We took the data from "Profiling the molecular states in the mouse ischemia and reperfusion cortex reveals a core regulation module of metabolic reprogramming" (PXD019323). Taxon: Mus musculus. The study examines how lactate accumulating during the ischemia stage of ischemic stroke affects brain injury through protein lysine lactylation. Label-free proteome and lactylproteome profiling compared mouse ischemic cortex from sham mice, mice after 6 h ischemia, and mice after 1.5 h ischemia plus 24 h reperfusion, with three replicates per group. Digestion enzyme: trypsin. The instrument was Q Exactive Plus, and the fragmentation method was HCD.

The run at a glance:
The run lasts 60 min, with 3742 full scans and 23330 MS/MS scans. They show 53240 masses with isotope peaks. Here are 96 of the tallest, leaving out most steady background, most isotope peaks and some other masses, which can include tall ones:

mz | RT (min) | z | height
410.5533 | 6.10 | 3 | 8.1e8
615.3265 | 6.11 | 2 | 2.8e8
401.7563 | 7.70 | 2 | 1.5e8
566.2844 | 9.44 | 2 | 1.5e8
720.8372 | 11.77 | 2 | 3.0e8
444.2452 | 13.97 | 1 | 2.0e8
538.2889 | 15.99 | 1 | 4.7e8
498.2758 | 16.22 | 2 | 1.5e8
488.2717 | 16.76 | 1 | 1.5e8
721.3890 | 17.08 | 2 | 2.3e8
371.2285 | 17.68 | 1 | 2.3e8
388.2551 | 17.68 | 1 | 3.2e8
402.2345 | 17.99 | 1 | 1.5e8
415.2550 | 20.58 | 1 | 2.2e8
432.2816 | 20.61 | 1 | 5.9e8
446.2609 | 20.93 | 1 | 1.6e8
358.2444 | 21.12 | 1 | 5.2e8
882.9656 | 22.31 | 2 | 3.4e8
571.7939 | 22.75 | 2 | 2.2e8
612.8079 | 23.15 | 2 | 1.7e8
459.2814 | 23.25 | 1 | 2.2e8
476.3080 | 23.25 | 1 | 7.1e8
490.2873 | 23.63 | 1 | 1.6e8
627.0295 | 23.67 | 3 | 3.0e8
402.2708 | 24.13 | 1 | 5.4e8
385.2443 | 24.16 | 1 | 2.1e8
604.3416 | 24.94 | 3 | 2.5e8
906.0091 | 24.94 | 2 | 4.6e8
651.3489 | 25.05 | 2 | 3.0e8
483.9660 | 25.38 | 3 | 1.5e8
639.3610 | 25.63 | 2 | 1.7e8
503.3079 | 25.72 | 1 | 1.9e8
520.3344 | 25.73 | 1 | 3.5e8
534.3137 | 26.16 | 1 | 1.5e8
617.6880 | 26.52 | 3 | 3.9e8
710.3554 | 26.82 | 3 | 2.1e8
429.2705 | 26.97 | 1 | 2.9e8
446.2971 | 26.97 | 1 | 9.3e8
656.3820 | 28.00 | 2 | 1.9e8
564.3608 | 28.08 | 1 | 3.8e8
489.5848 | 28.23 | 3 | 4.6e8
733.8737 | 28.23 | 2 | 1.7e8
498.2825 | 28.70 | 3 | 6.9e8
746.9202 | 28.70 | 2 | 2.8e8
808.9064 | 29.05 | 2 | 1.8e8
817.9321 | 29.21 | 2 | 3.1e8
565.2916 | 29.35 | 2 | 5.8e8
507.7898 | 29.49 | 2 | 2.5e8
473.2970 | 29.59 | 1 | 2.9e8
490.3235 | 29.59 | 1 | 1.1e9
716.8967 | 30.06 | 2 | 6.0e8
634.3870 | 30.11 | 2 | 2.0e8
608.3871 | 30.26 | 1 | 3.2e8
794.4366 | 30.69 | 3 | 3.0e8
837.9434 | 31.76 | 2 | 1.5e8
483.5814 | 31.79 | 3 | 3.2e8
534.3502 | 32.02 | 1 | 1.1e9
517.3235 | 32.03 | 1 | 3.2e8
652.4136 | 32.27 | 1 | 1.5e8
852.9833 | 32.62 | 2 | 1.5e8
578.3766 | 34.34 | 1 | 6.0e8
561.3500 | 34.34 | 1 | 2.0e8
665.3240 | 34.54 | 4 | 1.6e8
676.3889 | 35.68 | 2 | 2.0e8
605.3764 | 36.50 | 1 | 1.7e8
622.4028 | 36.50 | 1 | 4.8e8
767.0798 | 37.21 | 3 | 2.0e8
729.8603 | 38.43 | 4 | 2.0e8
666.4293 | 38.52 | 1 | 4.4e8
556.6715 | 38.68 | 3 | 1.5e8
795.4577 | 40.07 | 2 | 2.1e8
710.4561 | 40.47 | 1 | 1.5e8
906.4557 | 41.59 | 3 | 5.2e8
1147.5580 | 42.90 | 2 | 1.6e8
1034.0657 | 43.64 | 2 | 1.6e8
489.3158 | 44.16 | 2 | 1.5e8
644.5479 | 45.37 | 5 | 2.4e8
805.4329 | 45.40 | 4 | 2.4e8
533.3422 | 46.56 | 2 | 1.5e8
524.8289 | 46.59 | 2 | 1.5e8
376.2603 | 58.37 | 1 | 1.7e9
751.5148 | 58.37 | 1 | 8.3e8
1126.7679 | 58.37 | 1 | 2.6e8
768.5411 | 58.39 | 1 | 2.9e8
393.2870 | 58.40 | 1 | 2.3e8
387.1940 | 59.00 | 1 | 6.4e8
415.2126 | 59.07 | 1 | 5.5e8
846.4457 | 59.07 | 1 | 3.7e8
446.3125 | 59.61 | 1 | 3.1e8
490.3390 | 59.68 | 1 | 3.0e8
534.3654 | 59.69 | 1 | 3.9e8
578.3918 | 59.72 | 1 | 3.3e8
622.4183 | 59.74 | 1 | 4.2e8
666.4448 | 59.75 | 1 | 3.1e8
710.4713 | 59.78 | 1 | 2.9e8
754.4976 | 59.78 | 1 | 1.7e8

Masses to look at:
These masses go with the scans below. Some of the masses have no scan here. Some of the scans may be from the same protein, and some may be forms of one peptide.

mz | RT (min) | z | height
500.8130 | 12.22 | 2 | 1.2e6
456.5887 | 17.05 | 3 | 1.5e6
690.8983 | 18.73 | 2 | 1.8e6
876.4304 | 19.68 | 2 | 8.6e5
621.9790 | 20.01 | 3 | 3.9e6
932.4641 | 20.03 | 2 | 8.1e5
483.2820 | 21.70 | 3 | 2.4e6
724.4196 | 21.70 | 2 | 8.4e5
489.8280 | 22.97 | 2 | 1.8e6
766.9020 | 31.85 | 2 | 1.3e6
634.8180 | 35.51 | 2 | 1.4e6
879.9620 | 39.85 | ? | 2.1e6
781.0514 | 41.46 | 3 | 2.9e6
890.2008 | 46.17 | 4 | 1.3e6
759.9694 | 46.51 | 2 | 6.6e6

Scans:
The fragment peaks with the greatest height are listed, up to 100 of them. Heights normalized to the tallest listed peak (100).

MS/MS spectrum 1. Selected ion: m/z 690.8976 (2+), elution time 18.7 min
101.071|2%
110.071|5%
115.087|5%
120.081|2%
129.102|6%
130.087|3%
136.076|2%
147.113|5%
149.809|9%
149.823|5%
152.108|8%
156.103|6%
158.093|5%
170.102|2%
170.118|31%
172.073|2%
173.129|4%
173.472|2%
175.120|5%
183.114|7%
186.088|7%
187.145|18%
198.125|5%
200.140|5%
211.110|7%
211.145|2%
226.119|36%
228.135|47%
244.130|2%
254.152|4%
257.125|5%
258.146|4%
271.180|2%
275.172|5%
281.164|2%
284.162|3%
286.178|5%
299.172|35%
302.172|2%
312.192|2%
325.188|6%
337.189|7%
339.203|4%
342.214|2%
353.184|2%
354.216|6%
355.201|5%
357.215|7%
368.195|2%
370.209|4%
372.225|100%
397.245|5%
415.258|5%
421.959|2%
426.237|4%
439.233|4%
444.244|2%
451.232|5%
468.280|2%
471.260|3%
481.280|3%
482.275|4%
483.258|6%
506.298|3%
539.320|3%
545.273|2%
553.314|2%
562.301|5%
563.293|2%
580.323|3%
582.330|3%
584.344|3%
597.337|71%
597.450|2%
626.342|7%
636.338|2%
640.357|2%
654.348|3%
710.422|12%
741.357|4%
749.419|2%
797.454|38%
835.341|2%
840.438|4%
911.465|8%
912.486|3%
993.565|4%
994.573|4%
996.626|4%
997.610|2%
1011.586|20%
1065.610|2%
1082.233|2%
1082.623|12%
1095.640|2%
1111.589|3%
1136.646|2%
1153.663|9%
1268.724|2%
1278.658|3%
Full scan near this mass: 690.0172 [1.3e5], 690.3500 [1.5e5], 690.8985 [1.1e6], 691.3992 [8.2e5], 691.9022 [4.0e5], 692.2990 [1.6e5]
Peptide: LNAAK[+86.0368]SLPQPQK
Match probability: 90%
Other possibilities: n/a
Source protein: Hemopexin (Hpx, Q91X72)
Marked peaks: 372.225 = y3, 597.337 = y5, 228.135 = b2, 797.454 = y7, 226.119 = int PQ, 299.172 = b3, 1011.586 = y8, 1082.623 = y9, 710.422 = y6, 1153.663 = y10, 211.110 = b2-NH3, 186.088 = int NA, 357.215 = int AAK[+86.0368], 129.102 = y1-H2O, 483.258 = y4-NH3, 354.216 = y3-H2O, 286.178 = int AK[+86.0368], 198.125 = int PQ-CO, 451.232 = int PQPQ, 147.113 = y1, 415.258 = int K[+86.0368]SL, 397.245 = int K[+86.0368]SL-H2O, 158.093 = int NA-CO, 200.140 = a2, 355.201 = y3-NH3, 257.125 = int NAA, 275.172 = y2, 482.275 = y4-H2O, 426.237 = int SLPQ, 339.203 = int LPQ, 370.209 = b4, 258.146 = y2-NH3, 130.087 = y1-NH3, 654.348 = b6-NH3, 284.162 = int K[+86.0368]S-H2O, 471.260 = int NAAK[+86.0368], 506.298 = y8++, 584.344 = b5, 353.184 = b4-NH3, 302.172 = int K[+86.0368]S, 342.214 = a4, 271.180 = a3, 101.071 = immonium Q, 211.145 = int LP, 281.164 = b3-H2O, 444.244 = int AAK[+86.0368]S

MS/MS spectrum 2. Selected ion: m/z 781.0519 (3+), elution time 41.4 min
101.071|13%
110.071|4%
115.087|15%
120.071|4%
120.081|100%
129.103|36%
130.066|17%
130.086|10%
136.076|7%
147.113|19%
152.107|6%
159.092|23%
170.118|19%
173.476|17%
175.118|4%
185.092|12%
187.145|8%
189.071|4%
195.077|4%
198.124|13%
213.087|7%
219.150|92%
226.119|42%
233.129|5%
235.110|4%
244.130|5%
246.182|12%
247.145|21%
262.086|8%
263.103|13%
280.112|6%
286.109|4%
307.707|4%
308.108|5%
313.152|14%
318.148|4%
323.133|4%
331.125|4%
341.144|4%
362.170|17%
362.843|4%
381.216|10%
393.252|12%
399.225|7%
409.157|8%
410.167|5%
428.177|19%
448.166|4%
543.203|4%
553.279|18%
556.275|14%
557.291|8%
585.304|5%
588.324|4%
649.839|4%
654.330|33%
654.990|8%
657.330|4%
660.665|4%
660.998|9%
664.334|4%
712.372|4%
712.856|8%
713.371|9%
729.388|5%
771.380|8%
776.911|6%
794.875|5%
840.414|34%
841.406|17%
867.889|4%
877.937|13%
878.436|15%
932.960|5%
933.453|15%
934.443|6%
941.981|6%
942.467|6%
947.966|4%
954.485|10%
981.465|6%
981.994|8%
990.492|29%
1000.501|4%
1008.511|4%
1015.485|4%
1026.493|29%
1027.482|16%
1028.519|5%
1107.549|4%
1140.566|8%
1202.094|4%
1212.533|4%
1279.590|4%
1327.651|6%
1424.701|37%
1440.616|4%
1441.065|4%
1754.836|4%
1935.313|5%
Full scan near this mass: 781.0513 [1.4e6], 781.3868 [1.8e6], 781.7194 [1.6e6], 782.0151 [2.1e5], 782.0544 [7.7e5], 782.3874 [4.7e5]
Peptide: VFDPQSDKPSK[+86.0368]WWTC[+57.0215]FVK
Match probability: 85%
Other possibilities: n/a
Source protein: Actin-related protein 2/3 complex subunit 3 (Arpc3, Q9JM76)
Marked peaks: 120.081 = immonium F, 219.150 = a2, 226.119 = int PQ, 1424.701 = y10, 129.103 = y1-H2O, 840.414 = y6, 654.330 = y5, 990.492 = y15++, 1026.493 = y7, 159.092 = immonium W, 247.145 = b2, 428.177 = int DPQS, 147.113 = y1, 553.279 = y4, 362.170 = b3, 933.453 = y14-NH3++, 878.436 = y13++ isotope, 556.275 = int PQSDK, 313.152 = int PQS, 101.071 = immonium Q, 198.124 = int PQ-CO, 263.103 = int FD, 877.937 = y13++, 185.092 = int PS, 246.182 = y2, 393.252 = y3, 130.086 = y1-NH3, 381.216 = int PSK[+86.0368]-H2O, 660.998 = y15+++ isotope, 262.086 = int TC[+57.0215], 409.157 = int TC[+57.0215]F, 712.856 = y10++, 771.380 = int PSK[+86.0368]WW, 399.225 = int PSK[+86.0368], 213.087 = int DP, 1327.651 = y9, 280.112 = int C[+57.0215]F-CO, 776.911 = y11++, 932.960 = y14-H2O++, 585.304 = int PSK[+86.0368]W, 244.130 = int DK, 308.108 = int C[+57.0215]F, 448.166 = int WTC[+57.0215], 660.665 = y15+++, 235.110 = int FD-CO, 331.125 = int QSD, 341.144 = int DPQ, 664.334 = y9++, 1754.836 = y13

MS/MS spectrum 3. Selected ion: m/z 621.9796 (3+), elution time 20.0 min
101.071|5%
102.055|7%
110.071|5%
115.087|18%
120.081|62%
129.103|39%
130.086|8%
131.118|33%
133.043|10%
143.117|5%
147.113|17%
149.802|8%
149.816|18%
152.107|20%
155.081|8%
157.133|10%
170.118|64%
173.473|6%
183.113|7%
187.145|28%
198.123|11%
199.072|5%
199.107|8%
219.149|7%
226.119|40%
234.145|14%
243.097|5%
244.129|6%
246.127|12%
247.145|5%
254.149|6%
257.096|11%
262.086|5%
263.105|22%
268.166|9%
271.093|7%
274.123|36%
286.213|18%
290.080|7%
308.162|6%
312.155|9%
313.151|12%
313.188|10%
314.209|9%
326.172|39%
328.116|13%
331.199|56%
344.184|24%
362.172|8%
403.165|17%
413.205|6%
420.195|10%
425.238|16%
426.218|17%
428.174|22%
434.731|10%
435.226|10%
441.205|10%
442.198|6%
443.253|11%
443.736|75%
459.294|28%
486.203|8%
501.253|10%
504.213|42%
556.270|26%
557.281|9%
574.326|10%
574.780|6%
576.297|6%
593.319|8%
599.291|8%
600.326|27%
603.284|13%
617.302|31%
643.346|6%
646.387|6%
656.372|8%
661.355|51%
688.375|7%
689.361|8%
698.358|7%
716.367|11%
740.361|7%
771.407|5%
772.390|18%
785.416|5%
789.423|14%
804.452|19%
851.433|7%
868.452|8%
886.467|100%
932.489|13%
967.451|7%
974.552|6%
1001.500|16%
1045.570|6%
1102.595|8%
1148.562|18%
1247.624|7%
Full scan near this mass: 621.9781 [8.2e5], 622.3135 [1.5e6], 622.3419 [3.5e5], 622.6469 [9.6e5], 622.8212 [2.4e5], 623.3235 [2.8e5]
Peptide: LC[+57.0215]EK[+86.0368]VFDPQSDKPSK
Match probability: 90%
Other possibilities: n/a
Source protein: Actin-related protein 2/3 complex subunit 3 (Arpc3, Q9JM76)
Marked peaks: 886.467 = y8, 443.736 = y8++, 120.081 = immonium F, 331.199 = y3, 661.355 = y6, 504.213 = int C[+57.0215]EK[+86.0368], 226.119 = int PQ, 129.103 = y1-H2O, 326.172 = int EK[+86.0368]-H2O, 274.123 = b2, 617.302 = b4, 459.294 = y4, 556.270 = int PQSDK, 344.184 = int EK[+86.0368], 263.105 = int FD, 286.213 = int K[+86.0368]V-CO, 1148.562 = y10, 772.390 = y7-NH3, 147.113 = y1, 403.165 = b3, 1001.500 = y9, 425.238 = int EK[+86.0368]V-H2O, 234.145 = y2, 603.284 = int C[+57.0215]EK[+86.0368]V, 246.127 = a2, 313.151 = int PQS, 716.367 = b5, 443.253 = int EK[+86.0368]V, 198.123 = int PQ-CO, 434.731 = y8-H2O++, 313.188 = y3-H2O, 501.253 = y9++, 435.226 = y8-NH3++, 574.326 = y5, 133.043 = immonium C(cam), 314.209 = int K[+86.0368]V, 486.203 = int C[+57.0215]EK[+86.0368]-H2O, 868.452 = y8-H2O, 130.086 = y1-NH3, 362.172 = int VFD, 599.291 = b4-H2O, 698.358 = b5-H2O, 688.375 = a5, 102.055 = immonium E, 290.080 = int C[+57.0215]E, 219.149 = int VF-CO, 1247.624 = y11, 643.346 = y6-H2O, 244.129 = int DK, 574.780 = y10++, 101.071 = immonium Q, 771.407 = y7-H2O, 247.145 = int VF, 262.086 = int C[+57.0215]E-CO

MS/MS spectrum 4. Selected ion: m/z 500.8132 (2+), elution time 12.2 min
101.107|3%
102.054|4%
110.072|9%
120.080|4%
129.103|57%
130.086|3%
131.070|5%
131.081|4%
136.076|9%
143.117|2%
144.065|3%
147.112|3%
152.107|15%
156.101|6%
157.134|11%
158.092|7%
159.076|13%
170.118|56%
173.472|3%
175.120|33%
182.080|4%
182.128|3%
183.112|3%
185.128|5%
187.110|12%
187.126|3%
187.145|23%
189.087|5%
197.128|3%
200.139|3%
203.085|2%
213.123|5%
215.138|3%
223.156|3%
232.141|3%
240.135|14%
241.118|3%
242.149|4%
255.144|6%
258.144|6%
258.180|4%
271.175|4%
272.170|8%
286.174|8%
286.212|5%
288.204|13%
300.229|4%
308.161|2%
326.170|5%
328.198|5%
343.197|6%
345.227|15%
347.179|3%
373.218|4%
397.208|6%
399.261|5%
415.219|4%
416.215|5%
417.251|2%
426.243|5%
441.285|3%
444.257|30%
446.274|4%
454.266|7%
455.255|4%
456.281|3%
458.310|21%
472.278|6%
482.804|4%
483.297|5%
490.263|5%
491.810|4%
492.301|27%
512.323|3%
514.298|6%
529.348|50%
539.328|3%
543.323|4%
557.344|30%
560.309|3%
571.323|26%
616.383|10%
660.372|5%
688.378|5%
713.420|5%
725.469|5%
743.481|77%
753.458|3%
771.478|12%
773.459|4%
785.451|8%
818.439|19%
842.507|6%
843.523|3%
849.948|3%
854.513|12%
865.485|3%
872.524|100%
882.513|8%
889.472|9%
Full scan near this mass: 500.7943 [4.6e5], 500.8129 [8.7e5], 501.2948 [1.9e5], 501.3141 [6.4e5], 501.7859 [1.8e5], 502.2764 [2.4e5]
Peptide: KEK[+86.0368]ALGIR
Match probability: 90%
Other possibilities: n/a
Source protein: Protein S100-A13 (S100a13, P97352)
Marked peaks: 872.524 = y7, 743.481 = y6, 529.348 = y5, 175.120 = y1, 492.301 = p-NH3++, 458.310 = y4, 345.227 = y3, 240.135 = b2-H2O, 288.204 = y2, 854.513 = y7-H2O, 157.134 = int AL-CO, 286.174 = int K[+86.0368]A, 454.266 = b3-H2O, 158.092 = y1-NH3, 397.208 = int EK[+86.0368]A-H2O, 472.278 = b3, 258.144 = b2, 399.261 = int K[+86.0368]AL, 185.128 = int AL, 328.198 = y3-NH3, 713.420 = b6, 258.180 = int K[+86.0368]A-CO, 102.054 = immonium E, 271.175 = y2-NH3, 242.149 = int ALG, 455.255 = b3-NH3, 415.219 = int EK[+86.0368]A, 491.810 = p-H2O++, 512.323 = y5-NH3, 441.285 = y4-NH3, 101.107 = a1, 456.281 = int K[+86.0368]ALG, 241.118 = b2-NH3

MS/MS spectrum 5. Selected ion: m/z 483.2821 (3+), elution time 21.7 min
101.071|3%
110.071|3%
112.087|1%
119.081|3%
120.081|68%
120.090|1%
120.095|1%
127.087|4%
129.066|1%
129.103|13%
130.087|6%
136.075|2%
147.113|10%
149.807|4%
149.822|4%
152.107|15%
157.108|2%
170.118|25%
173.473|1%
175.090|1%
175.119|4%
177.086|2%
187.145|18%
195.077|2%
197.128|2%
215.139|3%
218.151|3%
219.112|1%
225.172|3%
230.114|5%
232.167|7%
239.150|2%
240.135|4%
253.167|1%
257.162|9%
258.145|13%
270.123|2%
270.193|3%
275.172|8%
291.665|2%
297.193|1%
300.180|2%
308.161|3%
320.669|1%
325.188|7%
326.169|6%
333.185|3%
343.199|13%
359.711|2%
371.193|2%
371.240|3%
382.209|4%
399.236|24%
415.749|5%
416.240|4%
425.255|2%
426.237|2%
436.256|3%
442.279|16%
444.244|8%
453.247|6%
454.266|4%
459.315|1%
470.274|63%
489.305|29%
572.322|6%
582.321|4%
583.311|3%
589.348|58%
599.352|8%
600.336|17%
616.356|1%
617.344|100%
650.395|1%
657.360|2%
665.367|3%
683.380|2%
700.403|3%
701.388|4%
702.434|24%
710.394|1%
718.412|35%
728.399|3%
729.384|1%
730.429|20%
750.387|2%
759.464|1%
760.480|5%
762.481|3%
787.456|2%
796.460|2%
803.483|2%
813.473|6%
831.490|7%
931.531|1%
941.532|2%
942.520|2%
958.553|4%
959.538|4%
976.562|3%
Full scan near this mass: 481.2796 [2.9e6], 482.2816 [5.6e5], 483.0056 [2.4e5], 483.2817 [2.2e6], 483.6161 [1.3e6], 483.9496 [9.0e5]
Peptide: RLEAFLTQK[+86.0368]QK
Match probability: 90%
Other possibilities: n/a
Source protein: Dual specificity mitogen-activated protein kinase kinase 1 (Map2k1, P31938)
Marked peaks: 617.344 = b5, 120.081 = immonium F, 470.274 = b4, 589.348 = a5, 718.412 = y5, 489.305 = y3, 399.236 = b3, 702.434 = a6, 730.429 = b6, 187.145 = int LT-CO, 600.336 = y4-NH3, 442.279 = a4, 343.199 = int QK[+86.0368], 129.103 = y1-H2O, 258.145 = y2-NH3, 147.113 = y1, 257.162 = y2-H2O, 444.244 = int TQK[+86.0368], 275.172 = y2, 599.352 = y4-H2O, 831.490 = y6, 130.087 = y1-NH3, 813.473 = b7-H2O, 453.247 = b4-NH3, 230.114 = int TQ, 127.087 = b2-NH3++, 416.240 = b7++, 701.388 = y5-NH3, 382.209 = b3-NH3, 959.538 = b8, 700.403 = y5-H2O, 371.240 = a3, 101.071 = immonium Q, 215.139 = int LT, 270.193 = b2, 941.532 = b8-H2O, 197.128 = int LT-H2O, 942.520 = b8-NH3, 359.711 = y5++, 426.237 = int TQK[+86.0368]-H2O, 219.112 = int AF, 112.087 = immonium R-NH3, 253.167 = b2-NH3

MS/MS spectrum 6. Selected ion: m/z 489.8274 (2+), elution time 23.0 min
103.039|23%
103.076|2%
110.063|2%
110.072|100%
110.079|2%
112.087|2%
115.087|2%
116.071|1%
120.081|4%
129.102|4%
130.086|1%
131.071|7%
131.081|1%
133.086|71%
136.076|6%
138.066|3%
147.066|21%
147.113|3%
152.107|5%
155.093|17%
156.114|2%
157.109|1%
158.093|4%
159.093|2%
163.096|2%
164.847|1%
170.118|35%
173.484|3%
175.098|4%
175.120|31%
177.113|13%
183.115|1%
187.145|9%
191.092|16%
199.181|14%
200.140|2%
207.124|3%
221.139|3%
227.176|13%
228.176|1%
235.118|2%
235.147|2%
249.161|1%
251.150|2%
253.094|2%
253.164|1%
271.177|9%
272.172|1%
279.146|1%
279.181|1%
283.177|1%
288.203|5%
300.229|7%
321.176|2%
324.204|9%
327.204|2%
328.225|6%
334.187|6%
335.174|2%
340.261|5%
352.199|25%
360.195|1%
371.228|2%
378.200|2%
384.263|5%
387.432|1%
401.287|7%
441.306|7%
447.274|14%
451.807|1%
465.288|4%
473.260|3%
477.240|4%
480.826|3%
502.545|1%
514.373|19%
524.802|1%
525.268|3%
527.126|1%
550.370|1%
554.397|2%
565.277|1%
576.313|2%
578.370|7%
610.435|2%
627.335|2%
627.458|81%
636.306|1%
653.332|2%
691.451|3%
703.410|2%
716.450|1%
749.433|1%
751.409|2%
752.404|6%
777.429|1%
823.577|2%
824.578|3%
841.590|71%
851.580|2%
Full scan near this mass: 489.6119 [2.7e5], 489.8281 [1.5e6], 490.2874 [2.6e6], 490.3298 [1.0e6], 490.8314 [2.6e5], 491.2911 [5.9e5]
Peptide: HK[+86.0368]LIILR
Match probability: 90%
Other possibilities: n/a
Source protein: Bisphosphoglycerate mutase (Bpgm, P15327)
Marked peaks: 110.072 = immonium H, 627.458 = y5, 841.590 = y6, 175.120 = y1, 352.199 = b2, 514.373 = y4, 447.274 = b3-H2O, 199.181 = int LI-CO, 227.176 = int LI, 324.204 = a2, 271.177 = y2-NH3, 441.306 = int K[+86.0368]LI, 300.229 = int K[+86.0368]L-CO, 578.370 = b4, 401.287 = y3, 328.225 = int K[+86.0368]L, 334.187 = b2-H2O, 340.261 = int LII, 288.203 = y2, 384.263 = y3-NH3, 158.093 = y1-NH3, 465.288 = b3, 691.451 = b5, 480.826 = p-H2O++, 112.087 = immonium R-NH3, 610.435 = y5-NH3, 554.397 = int K[+86.0368]LII, 335.174 = b2-NH3, 157.109 = y1-H2O, 550.370 = a4

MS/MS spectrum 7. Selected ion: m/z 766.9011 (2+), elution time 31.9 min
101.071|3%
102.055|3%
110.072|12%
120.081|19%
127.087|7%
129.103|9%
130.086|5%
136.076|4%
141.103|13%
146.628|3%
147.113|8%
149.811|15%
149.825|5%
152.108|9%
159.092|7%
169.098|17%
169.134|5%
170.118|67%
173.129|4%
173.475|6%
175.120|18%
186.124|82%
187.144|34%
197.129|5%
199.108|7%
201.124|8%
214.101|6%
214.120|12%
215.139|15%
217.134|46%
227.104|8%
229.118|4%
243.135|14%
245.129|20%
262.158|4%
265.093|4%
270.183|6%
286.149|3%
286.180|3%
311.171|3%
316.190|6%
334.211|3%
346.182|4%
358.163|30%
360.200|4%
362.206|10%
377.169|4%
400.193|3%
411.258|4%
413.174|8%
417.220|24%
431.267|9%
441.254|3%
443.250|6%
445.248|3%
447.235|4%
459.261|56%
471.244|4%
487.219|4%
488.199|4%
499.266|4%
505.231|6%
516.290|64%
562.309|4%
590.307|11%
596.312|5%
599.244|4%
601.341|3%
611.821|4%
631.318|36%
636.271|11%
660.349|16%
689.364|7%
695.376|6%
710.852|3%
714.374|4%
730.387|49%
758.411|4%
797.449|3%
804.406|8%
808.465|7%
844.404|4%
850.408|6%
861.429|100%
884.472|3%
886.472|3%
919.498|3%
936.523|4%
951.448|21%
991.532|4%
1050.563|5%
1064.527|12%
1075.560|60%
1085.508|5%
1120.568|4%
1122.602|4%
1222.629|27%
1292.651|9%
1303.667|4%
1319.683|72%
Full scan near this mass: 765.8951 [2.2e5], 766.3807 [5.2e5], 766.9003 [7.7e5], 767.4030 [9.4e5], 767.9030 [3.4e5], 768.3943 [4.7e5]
Peptide: NVPFK[+86.0368]MVDVGGQR
Match probability: 90%
Other possibilities: n/a
Source protein: Guanine nucleotide-binding protein subunit alpha-13 (Gna13, P27601)
Marked peaks: 861.429 = y8, 186.124 = a2, 1319.683 = y11, 516.290 = y5, 1075.560 = y9, 459.261 = int PFK[+86.0368], 730.387 = y7, 217.134 = int PF-CO, 631.318 = y6, 1222.629 = y10, 417.220 = y4, 245.129 = int PF, 120.081 = immonium F, 175.120 = y1, 660.349 = y11++, 214.120 = b2, 590.307 = int PFK[+86.0368]M, 362.206 = int FK[+86.0368], 197.129 = int VP, 169.134 = int VP-CO, 499.266 = y5-NH3, 844.404 = y8-NH3, 611.821 = y10++, 346.182 = int K[+86.0368]M, 360.200 = y3, 101.071 = immonium Q, 445.248 = int K[+86.0368]MV, 400.193 = y4-NH3, 311.171 = b3, 334.211 = int FK[+86.0368]-CO, 884.472 = b7-H2O, 286.149 = y2-NH3

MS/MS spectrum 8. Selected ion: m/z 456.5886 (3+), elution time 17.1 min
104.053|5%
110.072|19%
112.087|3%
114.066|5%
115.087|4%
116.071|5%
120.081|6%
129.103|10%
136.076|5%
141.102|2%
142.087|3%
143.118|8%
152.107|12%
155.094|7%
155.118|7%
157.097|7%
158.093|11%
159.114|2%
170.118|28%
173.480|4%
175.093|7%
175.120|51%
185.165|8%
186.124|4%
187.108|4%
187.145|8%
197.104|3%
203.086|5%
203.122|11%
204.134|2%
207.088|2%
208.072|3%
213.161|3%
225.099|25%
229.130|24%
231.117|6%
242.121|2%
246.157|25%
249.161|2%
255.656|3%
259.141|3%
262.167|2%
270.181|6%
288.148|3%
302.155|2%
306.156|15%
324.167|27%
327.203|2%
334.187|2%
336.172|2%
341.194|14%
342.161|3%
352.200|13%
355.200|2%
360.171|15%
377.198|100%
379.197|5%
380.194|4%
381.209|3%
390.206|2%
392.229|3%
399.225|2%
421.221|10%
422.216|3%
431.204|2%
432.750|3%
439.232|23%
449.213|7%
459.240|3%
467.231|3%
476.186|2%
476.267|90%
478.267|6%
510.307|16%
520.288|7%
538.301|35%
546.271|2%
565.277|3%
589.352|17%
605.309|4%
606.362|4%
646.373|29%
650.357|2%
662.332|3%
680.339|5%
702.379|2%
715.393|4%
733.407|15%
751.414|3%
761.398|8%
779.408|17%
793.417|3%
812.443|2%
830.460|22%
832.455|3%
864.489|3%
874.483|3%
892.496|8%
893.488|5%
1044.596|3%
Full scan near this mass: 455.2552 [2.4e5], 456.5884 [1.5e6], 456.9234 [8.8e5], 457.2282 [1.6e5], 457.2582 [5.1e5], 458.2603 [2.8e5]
Peptide: VSHK[+86.0368]PSGLVMAR
Match probability: 90%
Other possibilities: n/a
Source protein: Dual specificity mitogen-activated protein kinase kinase 1 (Map2k1, P31938)
Marked peaks: 377.198 = y3, 476.267 = y4, 175.120 = y1, 538.301 = b4, 646.373 = y6, 324.167 = b3, 246.157 = y2, 225.099 = int SH, 229.130 = y2-NH3, 439.232 = int SHK[+86.0368], 830.460 = y8, 110.072 = immonium H, 589.352 = y5, 779.408 = b7, 510.307 = a4, 733.407 = y7, 306.156 = b3-H2O, 360.171 = y3-NH3, 352.200 = int HK[+86.0368], 203.122 = int VM-CO, 158.093 = y1-NH3, 421.221 = int SHK[+86.0368]-H2O, 761.398 = b7-H2O, 185.165 = int LV-CO, 892.496 = b8, 520.288 = b4-H2O, 231.117 = int VM, 270.181 = int GLV, 203.086 = int MA, 104.053 = immonium M, 715.393 = y7-H2O, 187.108 = b2, 751.414 = a7, 1044.596 = y9, 197.104 = int SH-CO, 459.240 = y4-NH3, 112.087 = immonium R-NH3, 213.161 = int LV, 874.483 = b8-H2O, 355.200 = int PSGL, 159.114 = a2, 812.443 = y8-H2O, 302.155 = int VMA, 399.225 = int K[+86.0368]PS, 390.206 = b7++, 207.088 = int SH-H2O

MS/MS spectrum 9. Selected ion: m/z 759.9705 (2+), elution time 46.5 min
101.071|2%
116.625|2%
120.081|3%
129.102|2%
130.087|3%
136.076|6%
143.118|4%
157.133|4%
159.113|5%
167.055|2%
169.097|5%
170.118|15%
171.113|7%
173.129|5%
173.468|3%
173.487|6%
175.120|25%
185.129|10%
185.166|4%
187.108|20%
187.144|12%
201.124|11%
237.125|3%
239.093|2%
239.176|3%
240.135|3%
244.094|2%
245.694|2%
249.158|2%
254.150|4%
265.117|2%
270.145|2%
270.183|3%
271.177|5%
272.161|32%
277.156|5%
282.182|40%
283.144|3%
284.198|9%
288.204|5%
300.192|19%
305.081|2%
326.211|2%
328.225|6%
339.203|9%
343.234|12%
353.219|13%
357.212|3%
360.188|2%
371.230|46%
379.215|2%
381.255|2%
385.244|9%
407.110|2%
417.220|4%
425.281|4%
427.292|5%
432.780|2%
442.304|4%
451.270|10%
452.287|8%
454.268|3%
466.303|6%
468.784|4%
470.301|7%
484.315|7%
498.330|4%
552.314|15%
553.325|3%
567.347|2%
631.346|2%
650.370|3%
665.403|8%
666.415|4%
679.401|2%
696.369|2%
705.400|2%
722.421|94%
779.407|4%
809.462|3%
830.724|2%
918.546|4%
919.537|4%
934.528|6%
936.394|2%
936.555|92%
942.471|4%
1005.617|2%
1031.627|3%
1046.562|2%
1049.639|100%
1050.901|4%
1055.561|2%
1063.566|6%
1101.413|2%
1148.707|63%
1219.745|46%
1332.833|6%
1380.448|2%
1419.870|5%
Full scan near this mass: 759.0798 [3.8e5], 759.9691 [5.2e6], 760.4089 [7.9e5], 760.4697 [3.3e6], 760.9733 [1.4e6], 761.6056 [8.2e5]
Peptide: VSIAVIK[+86.0368]GLTYLR
Match probability: 90%
Other possibilities: n/a
Source protein: Dual specificity mitogen-activated protein kinase kinase 1 (Map2k1, P31938)
Marked peaks: 1049.639 = y8, 722.421 = y6, 936.555 = y7, 1148.707 = y9, 1219.745 = y10, 371.230 = b4, 282.182 = b3-H2O, 272.161 = int K[+86.0368]G, 175.120 = y1, 187.108 = b2, 300.192 = b3, 552.314 = y4, 353.219 = b4-H2O, 343.234 = a4, 201.124 = int SI, 451.270 = y3, 185.129 = int IA, 385.244 = int IK[+86.0368]G, 284.198 = int IAV, 665.403 = y5, 452.287 = b5-H2O, 470.301 = b5, 171.113 = int AV, 484.315 = b9++, 328.225 = int IK[+86.0368], 136.076 = immonium Y, 1332.833 = y11, 169.097 = b2-H2O, 173.129 = int SI-CO, 427.292 = int VIK[+86.0368], 159.113 = a2, 288.204 = y2, 277.156 = int YL, 1419.870 = y12, 271.177 = y2-NH3, 143.118 = int AV-CO, 157.133 = int IA-CO, 919.537 = y7-NH3, 468.784 = y7++, 918.546 = y7-H2O, 498.330 = int AVIK[+86.0368], 442.304 = a5, 1031.627 = y8-H2O, 237.125 = int TY-CO, 705.400 = y6-NH3, 249.158 = int YL-CO, 265.117 = int TY

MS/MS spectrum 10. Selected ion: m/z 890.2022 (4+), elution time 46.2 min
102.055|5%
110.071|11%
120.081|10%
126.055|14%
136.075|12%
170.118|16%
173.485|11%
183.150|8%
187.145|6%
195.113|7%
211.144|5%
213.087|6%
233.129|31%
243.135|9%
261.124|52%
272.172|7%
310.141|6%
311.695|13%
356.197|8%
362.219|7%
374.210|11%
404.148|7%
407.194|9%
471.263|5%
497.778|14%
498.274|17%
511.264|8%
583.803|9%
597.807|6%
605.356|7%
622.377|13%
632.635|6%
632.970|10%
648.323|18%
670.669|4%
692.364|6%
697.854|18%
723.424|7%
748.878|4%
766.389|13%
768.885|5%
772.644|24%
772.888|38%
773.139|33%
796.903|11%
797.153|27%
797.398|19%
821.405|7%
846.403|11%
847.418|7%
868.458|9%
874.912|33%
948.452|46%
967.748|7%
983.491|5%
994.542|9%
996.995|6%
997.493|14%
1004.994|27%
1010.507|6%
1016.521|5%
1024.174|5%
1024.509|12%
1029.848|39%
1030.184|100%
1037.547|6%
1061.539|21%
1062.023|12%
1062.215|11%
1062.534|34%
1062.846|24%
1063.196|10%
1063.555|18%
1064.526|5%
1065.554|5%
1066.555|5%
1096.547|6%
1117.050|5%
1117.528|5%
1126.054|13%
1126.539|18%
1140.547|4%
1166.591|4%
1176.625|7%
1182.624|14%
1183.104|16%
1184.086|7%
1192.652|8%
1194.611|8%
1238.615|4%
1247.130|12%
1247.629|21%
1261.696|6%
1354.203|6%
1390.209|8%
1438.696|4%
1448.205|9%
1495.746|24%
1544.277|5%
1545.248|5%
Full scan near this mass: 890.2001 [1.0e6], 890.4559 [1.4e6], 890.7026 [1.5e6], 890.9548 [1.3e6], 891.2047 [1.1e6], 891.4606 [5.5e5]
Peptide: YPIPPPDAK[+86.0368]ELELLFGC[+57.0215]HVEGDAAETPPRPR
Match probability: 90%
Other possibilities: n/a
Source protein: Dual specificity mitogen-activated protein kinase kinase 1 (Map2k1, P31938)
Marked peaks: 1030.184 = y27+++ isotope, 261.124 = b2, 948.452 = y17++, 1029.848 = y27+++, 874.912 = y16++, 233.129 = a2, 1004.994 = y18++, 797.153 = y28++++ isotope, 1495.746 = y26++, 1061.539 = y19++, 1247.629 = y22++ isotope, 797.398 = y28++++ 2nd isotope, 697.854 = y13++, 648.323 = y12++, 497.778 = y9++, 997.493 = y26+++, 311.695 = y5++, 1126.054 = y20++, 622.377 = y5, 766.389 = y14++, 136.075 = immonium Y, 1247.130 = y22++, 110.071 = immonium H, 374.210 = b3, 796.903 = y28++++, 1062.215 = y28+++, 846.403 = y15++, 120.081 = immonium F, 632.970 = y17+++ isotope, 407.194 = int PPPD, 583.803 = y11++, 994.542 = y9, 243.135 = int EL, 1194.611 = b10, 183.150 = int PI-CO, 511.264 = y14+++, 356.197 = b3-H2O, 362.219 = y6++, 272.172 = y2, 195.113 = int PP, 605.356 = y5-NH3, 723.424 = y6, 213.087 = int PD, 692.364 = int PPPDAK[+86.0368], 310.141 = int PPD, 597.807 = b10++, 632.635 = y17+++, 1354.203 = y23++, 1066.555 = b9 isotope, 471.263 = b4, 1065.554 = b9, 211.144 = int PI, 1117.528 = y20-NH3++, 1117.050 = y20-H2O++, 1544.277 = y27++, 102.055 = immonium E, 1166.591 = y11, 1438.696 = y25-NH3++, 1238.615 = y22-NH3++

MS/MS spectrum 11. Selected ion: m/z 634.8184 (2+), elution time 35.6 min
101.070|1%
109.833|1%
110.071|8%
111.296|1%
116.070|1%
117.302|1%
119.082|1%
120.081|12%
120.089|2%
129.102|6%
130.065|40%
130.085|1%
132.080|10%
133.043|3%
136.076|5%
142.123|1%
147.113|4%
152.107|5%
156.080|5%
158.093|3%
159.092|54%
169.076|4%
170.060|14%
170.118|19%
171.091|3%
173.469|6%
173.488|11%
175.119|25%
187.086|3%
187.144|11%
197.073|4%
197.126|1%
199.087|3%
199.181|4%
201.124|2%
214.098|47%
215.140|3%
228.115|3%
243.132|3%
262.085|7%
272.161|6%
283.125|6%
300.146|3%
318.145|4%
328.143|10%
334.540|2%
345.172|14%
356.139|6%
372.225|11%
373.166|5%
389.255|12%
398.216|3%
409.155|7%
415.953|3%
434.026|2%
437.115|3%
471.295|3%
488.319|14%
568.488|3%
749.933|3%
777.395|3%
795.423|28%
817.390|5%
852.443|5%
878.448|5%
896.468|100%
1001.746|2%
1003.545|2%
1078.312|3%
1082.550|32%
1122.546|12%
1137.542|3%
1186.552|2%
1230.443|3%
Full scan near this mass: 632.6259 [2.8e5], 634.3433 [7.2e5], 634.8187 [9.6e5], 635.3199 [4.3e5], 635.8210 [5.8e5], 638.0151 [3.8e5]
Peptide: WWTC[+57.0215]FVK[+86.0368]R
Match probability: 90%
Other possibilities: n/a
Source protein: Actin-related protein 2/3 complex subunit 3 (Arpc3, Q9JM76)
Marked peaks: 896.468 = y6, 159.092 = immonium W, 1082.550 = y7, 795.423 = y5, 175.119 = y1, 488.319 = y3, 345.172 = a2, 120.081 = immonium F, 389.255 = y2, 372.225 = y2-NH3, 409.155 = int TC[+57.0215]F, 262.085 = int TC[+57.0215], 373.166 = b2, 878.448 = y6-H2O, 158.093 = y1-NH3, 471.295 = y3-NH3, 398.216 = y5++, 133.043 = immonium C(cam)

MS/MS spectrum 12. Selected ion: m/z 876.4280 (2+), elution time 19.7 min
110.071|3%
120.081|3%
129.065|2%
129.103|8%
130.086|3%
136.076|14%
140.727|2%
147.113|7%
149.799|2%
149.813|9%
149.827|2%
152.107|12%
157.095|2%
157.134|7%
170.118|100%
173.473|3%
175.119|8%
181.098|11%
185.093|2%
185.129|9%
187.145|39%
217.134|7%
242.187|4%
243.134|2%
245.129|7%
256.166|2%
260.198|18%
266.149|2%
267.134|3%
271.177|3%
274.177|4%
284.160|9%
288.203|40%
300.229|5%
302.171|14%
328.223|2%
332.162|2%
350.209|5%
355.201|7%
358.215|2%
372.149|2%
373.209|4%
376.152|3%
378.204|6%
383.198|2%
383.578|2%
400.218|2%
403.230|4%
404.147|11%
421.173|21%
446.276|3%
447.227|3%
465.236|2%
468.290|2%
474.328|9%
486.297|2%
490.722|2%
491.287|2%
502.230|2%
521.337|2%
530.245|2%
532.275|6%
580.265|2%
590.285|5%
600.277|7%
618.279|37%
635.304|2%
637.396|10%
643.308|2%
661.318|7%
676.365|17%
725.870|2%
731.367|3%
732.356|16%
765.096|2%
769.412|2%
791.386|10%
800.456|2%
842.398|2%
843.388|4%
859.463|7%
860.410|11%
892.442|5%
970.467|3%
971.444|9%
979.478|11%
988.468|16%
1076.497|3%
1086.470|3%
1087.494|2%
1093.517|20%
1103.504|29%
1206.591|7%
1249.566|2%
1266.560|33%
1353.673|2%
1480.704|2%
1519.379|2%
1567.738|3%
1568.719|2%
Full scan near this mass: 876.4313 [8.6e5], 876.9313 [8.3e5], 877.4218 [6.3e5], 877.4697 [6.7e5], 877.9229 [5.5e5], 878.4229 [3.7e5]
Peptide: IASK[+86.0368]YDQQAEEDLR
Match probability: 90%
Other possibilities: n/a
Source protein: Calponin-3 (Cnn3, Q9DAW9)
Marked peaks: 288.203 = y2, 1266.560 = y10, 1103.504 = y9, 732.356 = y6, 988.468 = y8, 136.076 = immonium Y, 860.410 = y7, 971.444 = y8-NH3, 185.129 = b2, 175.119 = y1, 661.318 = y5, 157.134 = a2, 355.201 = int ASK[+86.0368]-H2O, 532.275 = y4, 892.442 = b7, 373.209 = int ASK[+86.0368], 403.230 = y3, 843.388 = y7-NH3, 271.177 = y2-NH3, 1086.470 = y9-NH3, 1567.738 = y12, 447.227 = int SK[+86.0368]Y-H2O, 970.467 = y8-H2O, 842.398 = y7-H2O, 465.236 = int SK[+86.0368]Y, 1480.704 = y11, 468.290 = b4-H2O, 643.308 = y5-H2O, 486.297 = b4, 580.265 = int SK[+86.0368]YD

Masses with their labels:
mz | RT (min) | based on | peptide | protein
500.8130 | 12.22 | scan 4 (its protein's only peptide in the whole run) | KEK[+86.0368]ALGIR | S100a13 (rests on one peptide)
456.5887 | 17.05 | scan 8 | VSHK[+86.0368]PSGLVMAR | Map2k1
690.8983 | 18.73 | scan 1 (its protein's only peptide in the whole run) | LNAAK[+86.0368]SLPQPQK | Hpx (rests on one peptide)
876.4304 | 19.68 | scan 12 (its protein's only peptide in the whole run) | IASK[+86.0368]YDQQAEEDLR | Cnn3 (rests on one peptide)
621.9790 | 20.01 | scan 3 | LC[+57.0215]EK[+86.0368]VFDPQSDKPSK | Arpc3
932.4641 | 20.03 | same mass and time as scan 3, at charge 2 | LC[+57.0215]EK[+86.0368]VFDPQSDKPSK | Arpc3
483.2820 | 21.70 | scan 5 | RLEAFLTQK[+86.0368]QK | Map2k1
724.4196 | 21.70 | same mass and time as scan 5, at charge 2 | RLEAFLTQK[+86.0368]QK | Map2k1
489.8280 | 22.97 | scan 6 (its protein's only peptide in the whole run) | HK[+86.0368]LIILR | Bpgm (rests on one peptide)
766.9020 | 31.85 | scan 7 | NVPFK[+86.0368]MVDVGGQR | Gna13
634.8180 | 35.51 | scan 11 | WWTC[+57.0215]FVK[+86.0368]R | Arpc3
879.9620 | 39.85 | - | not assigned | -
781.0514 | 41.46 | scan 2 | VFDPQSDKPSK[+86.0368]WWTC[+57.0215]FVK | Arpc3
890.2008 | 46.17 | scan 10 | YPIPPPDAK[+86.0368]ELELLFGC[+57.0215]HVEGDAAETPPRPR | Map2k1
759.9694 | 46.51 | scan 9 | VSIAVIK[+86.0368]GLTYLR | Map2k1

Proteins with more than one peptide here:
- Scans 2, 3 and 11: 3 peptides of Actin-related protein 2/3 complex subunit 3 (Arpc3, Q9JM76). These scans cover residues 144-166 of its 178 residues.
- Scans 5, 8, 9 and 10: 4 peptides of Dual specificity mitogen-activated protein kinase kinase 1 (Map2k1, P31938). These scans cover residues 49-59, 85-96, 169-181 and 261-291 of its 393 residues.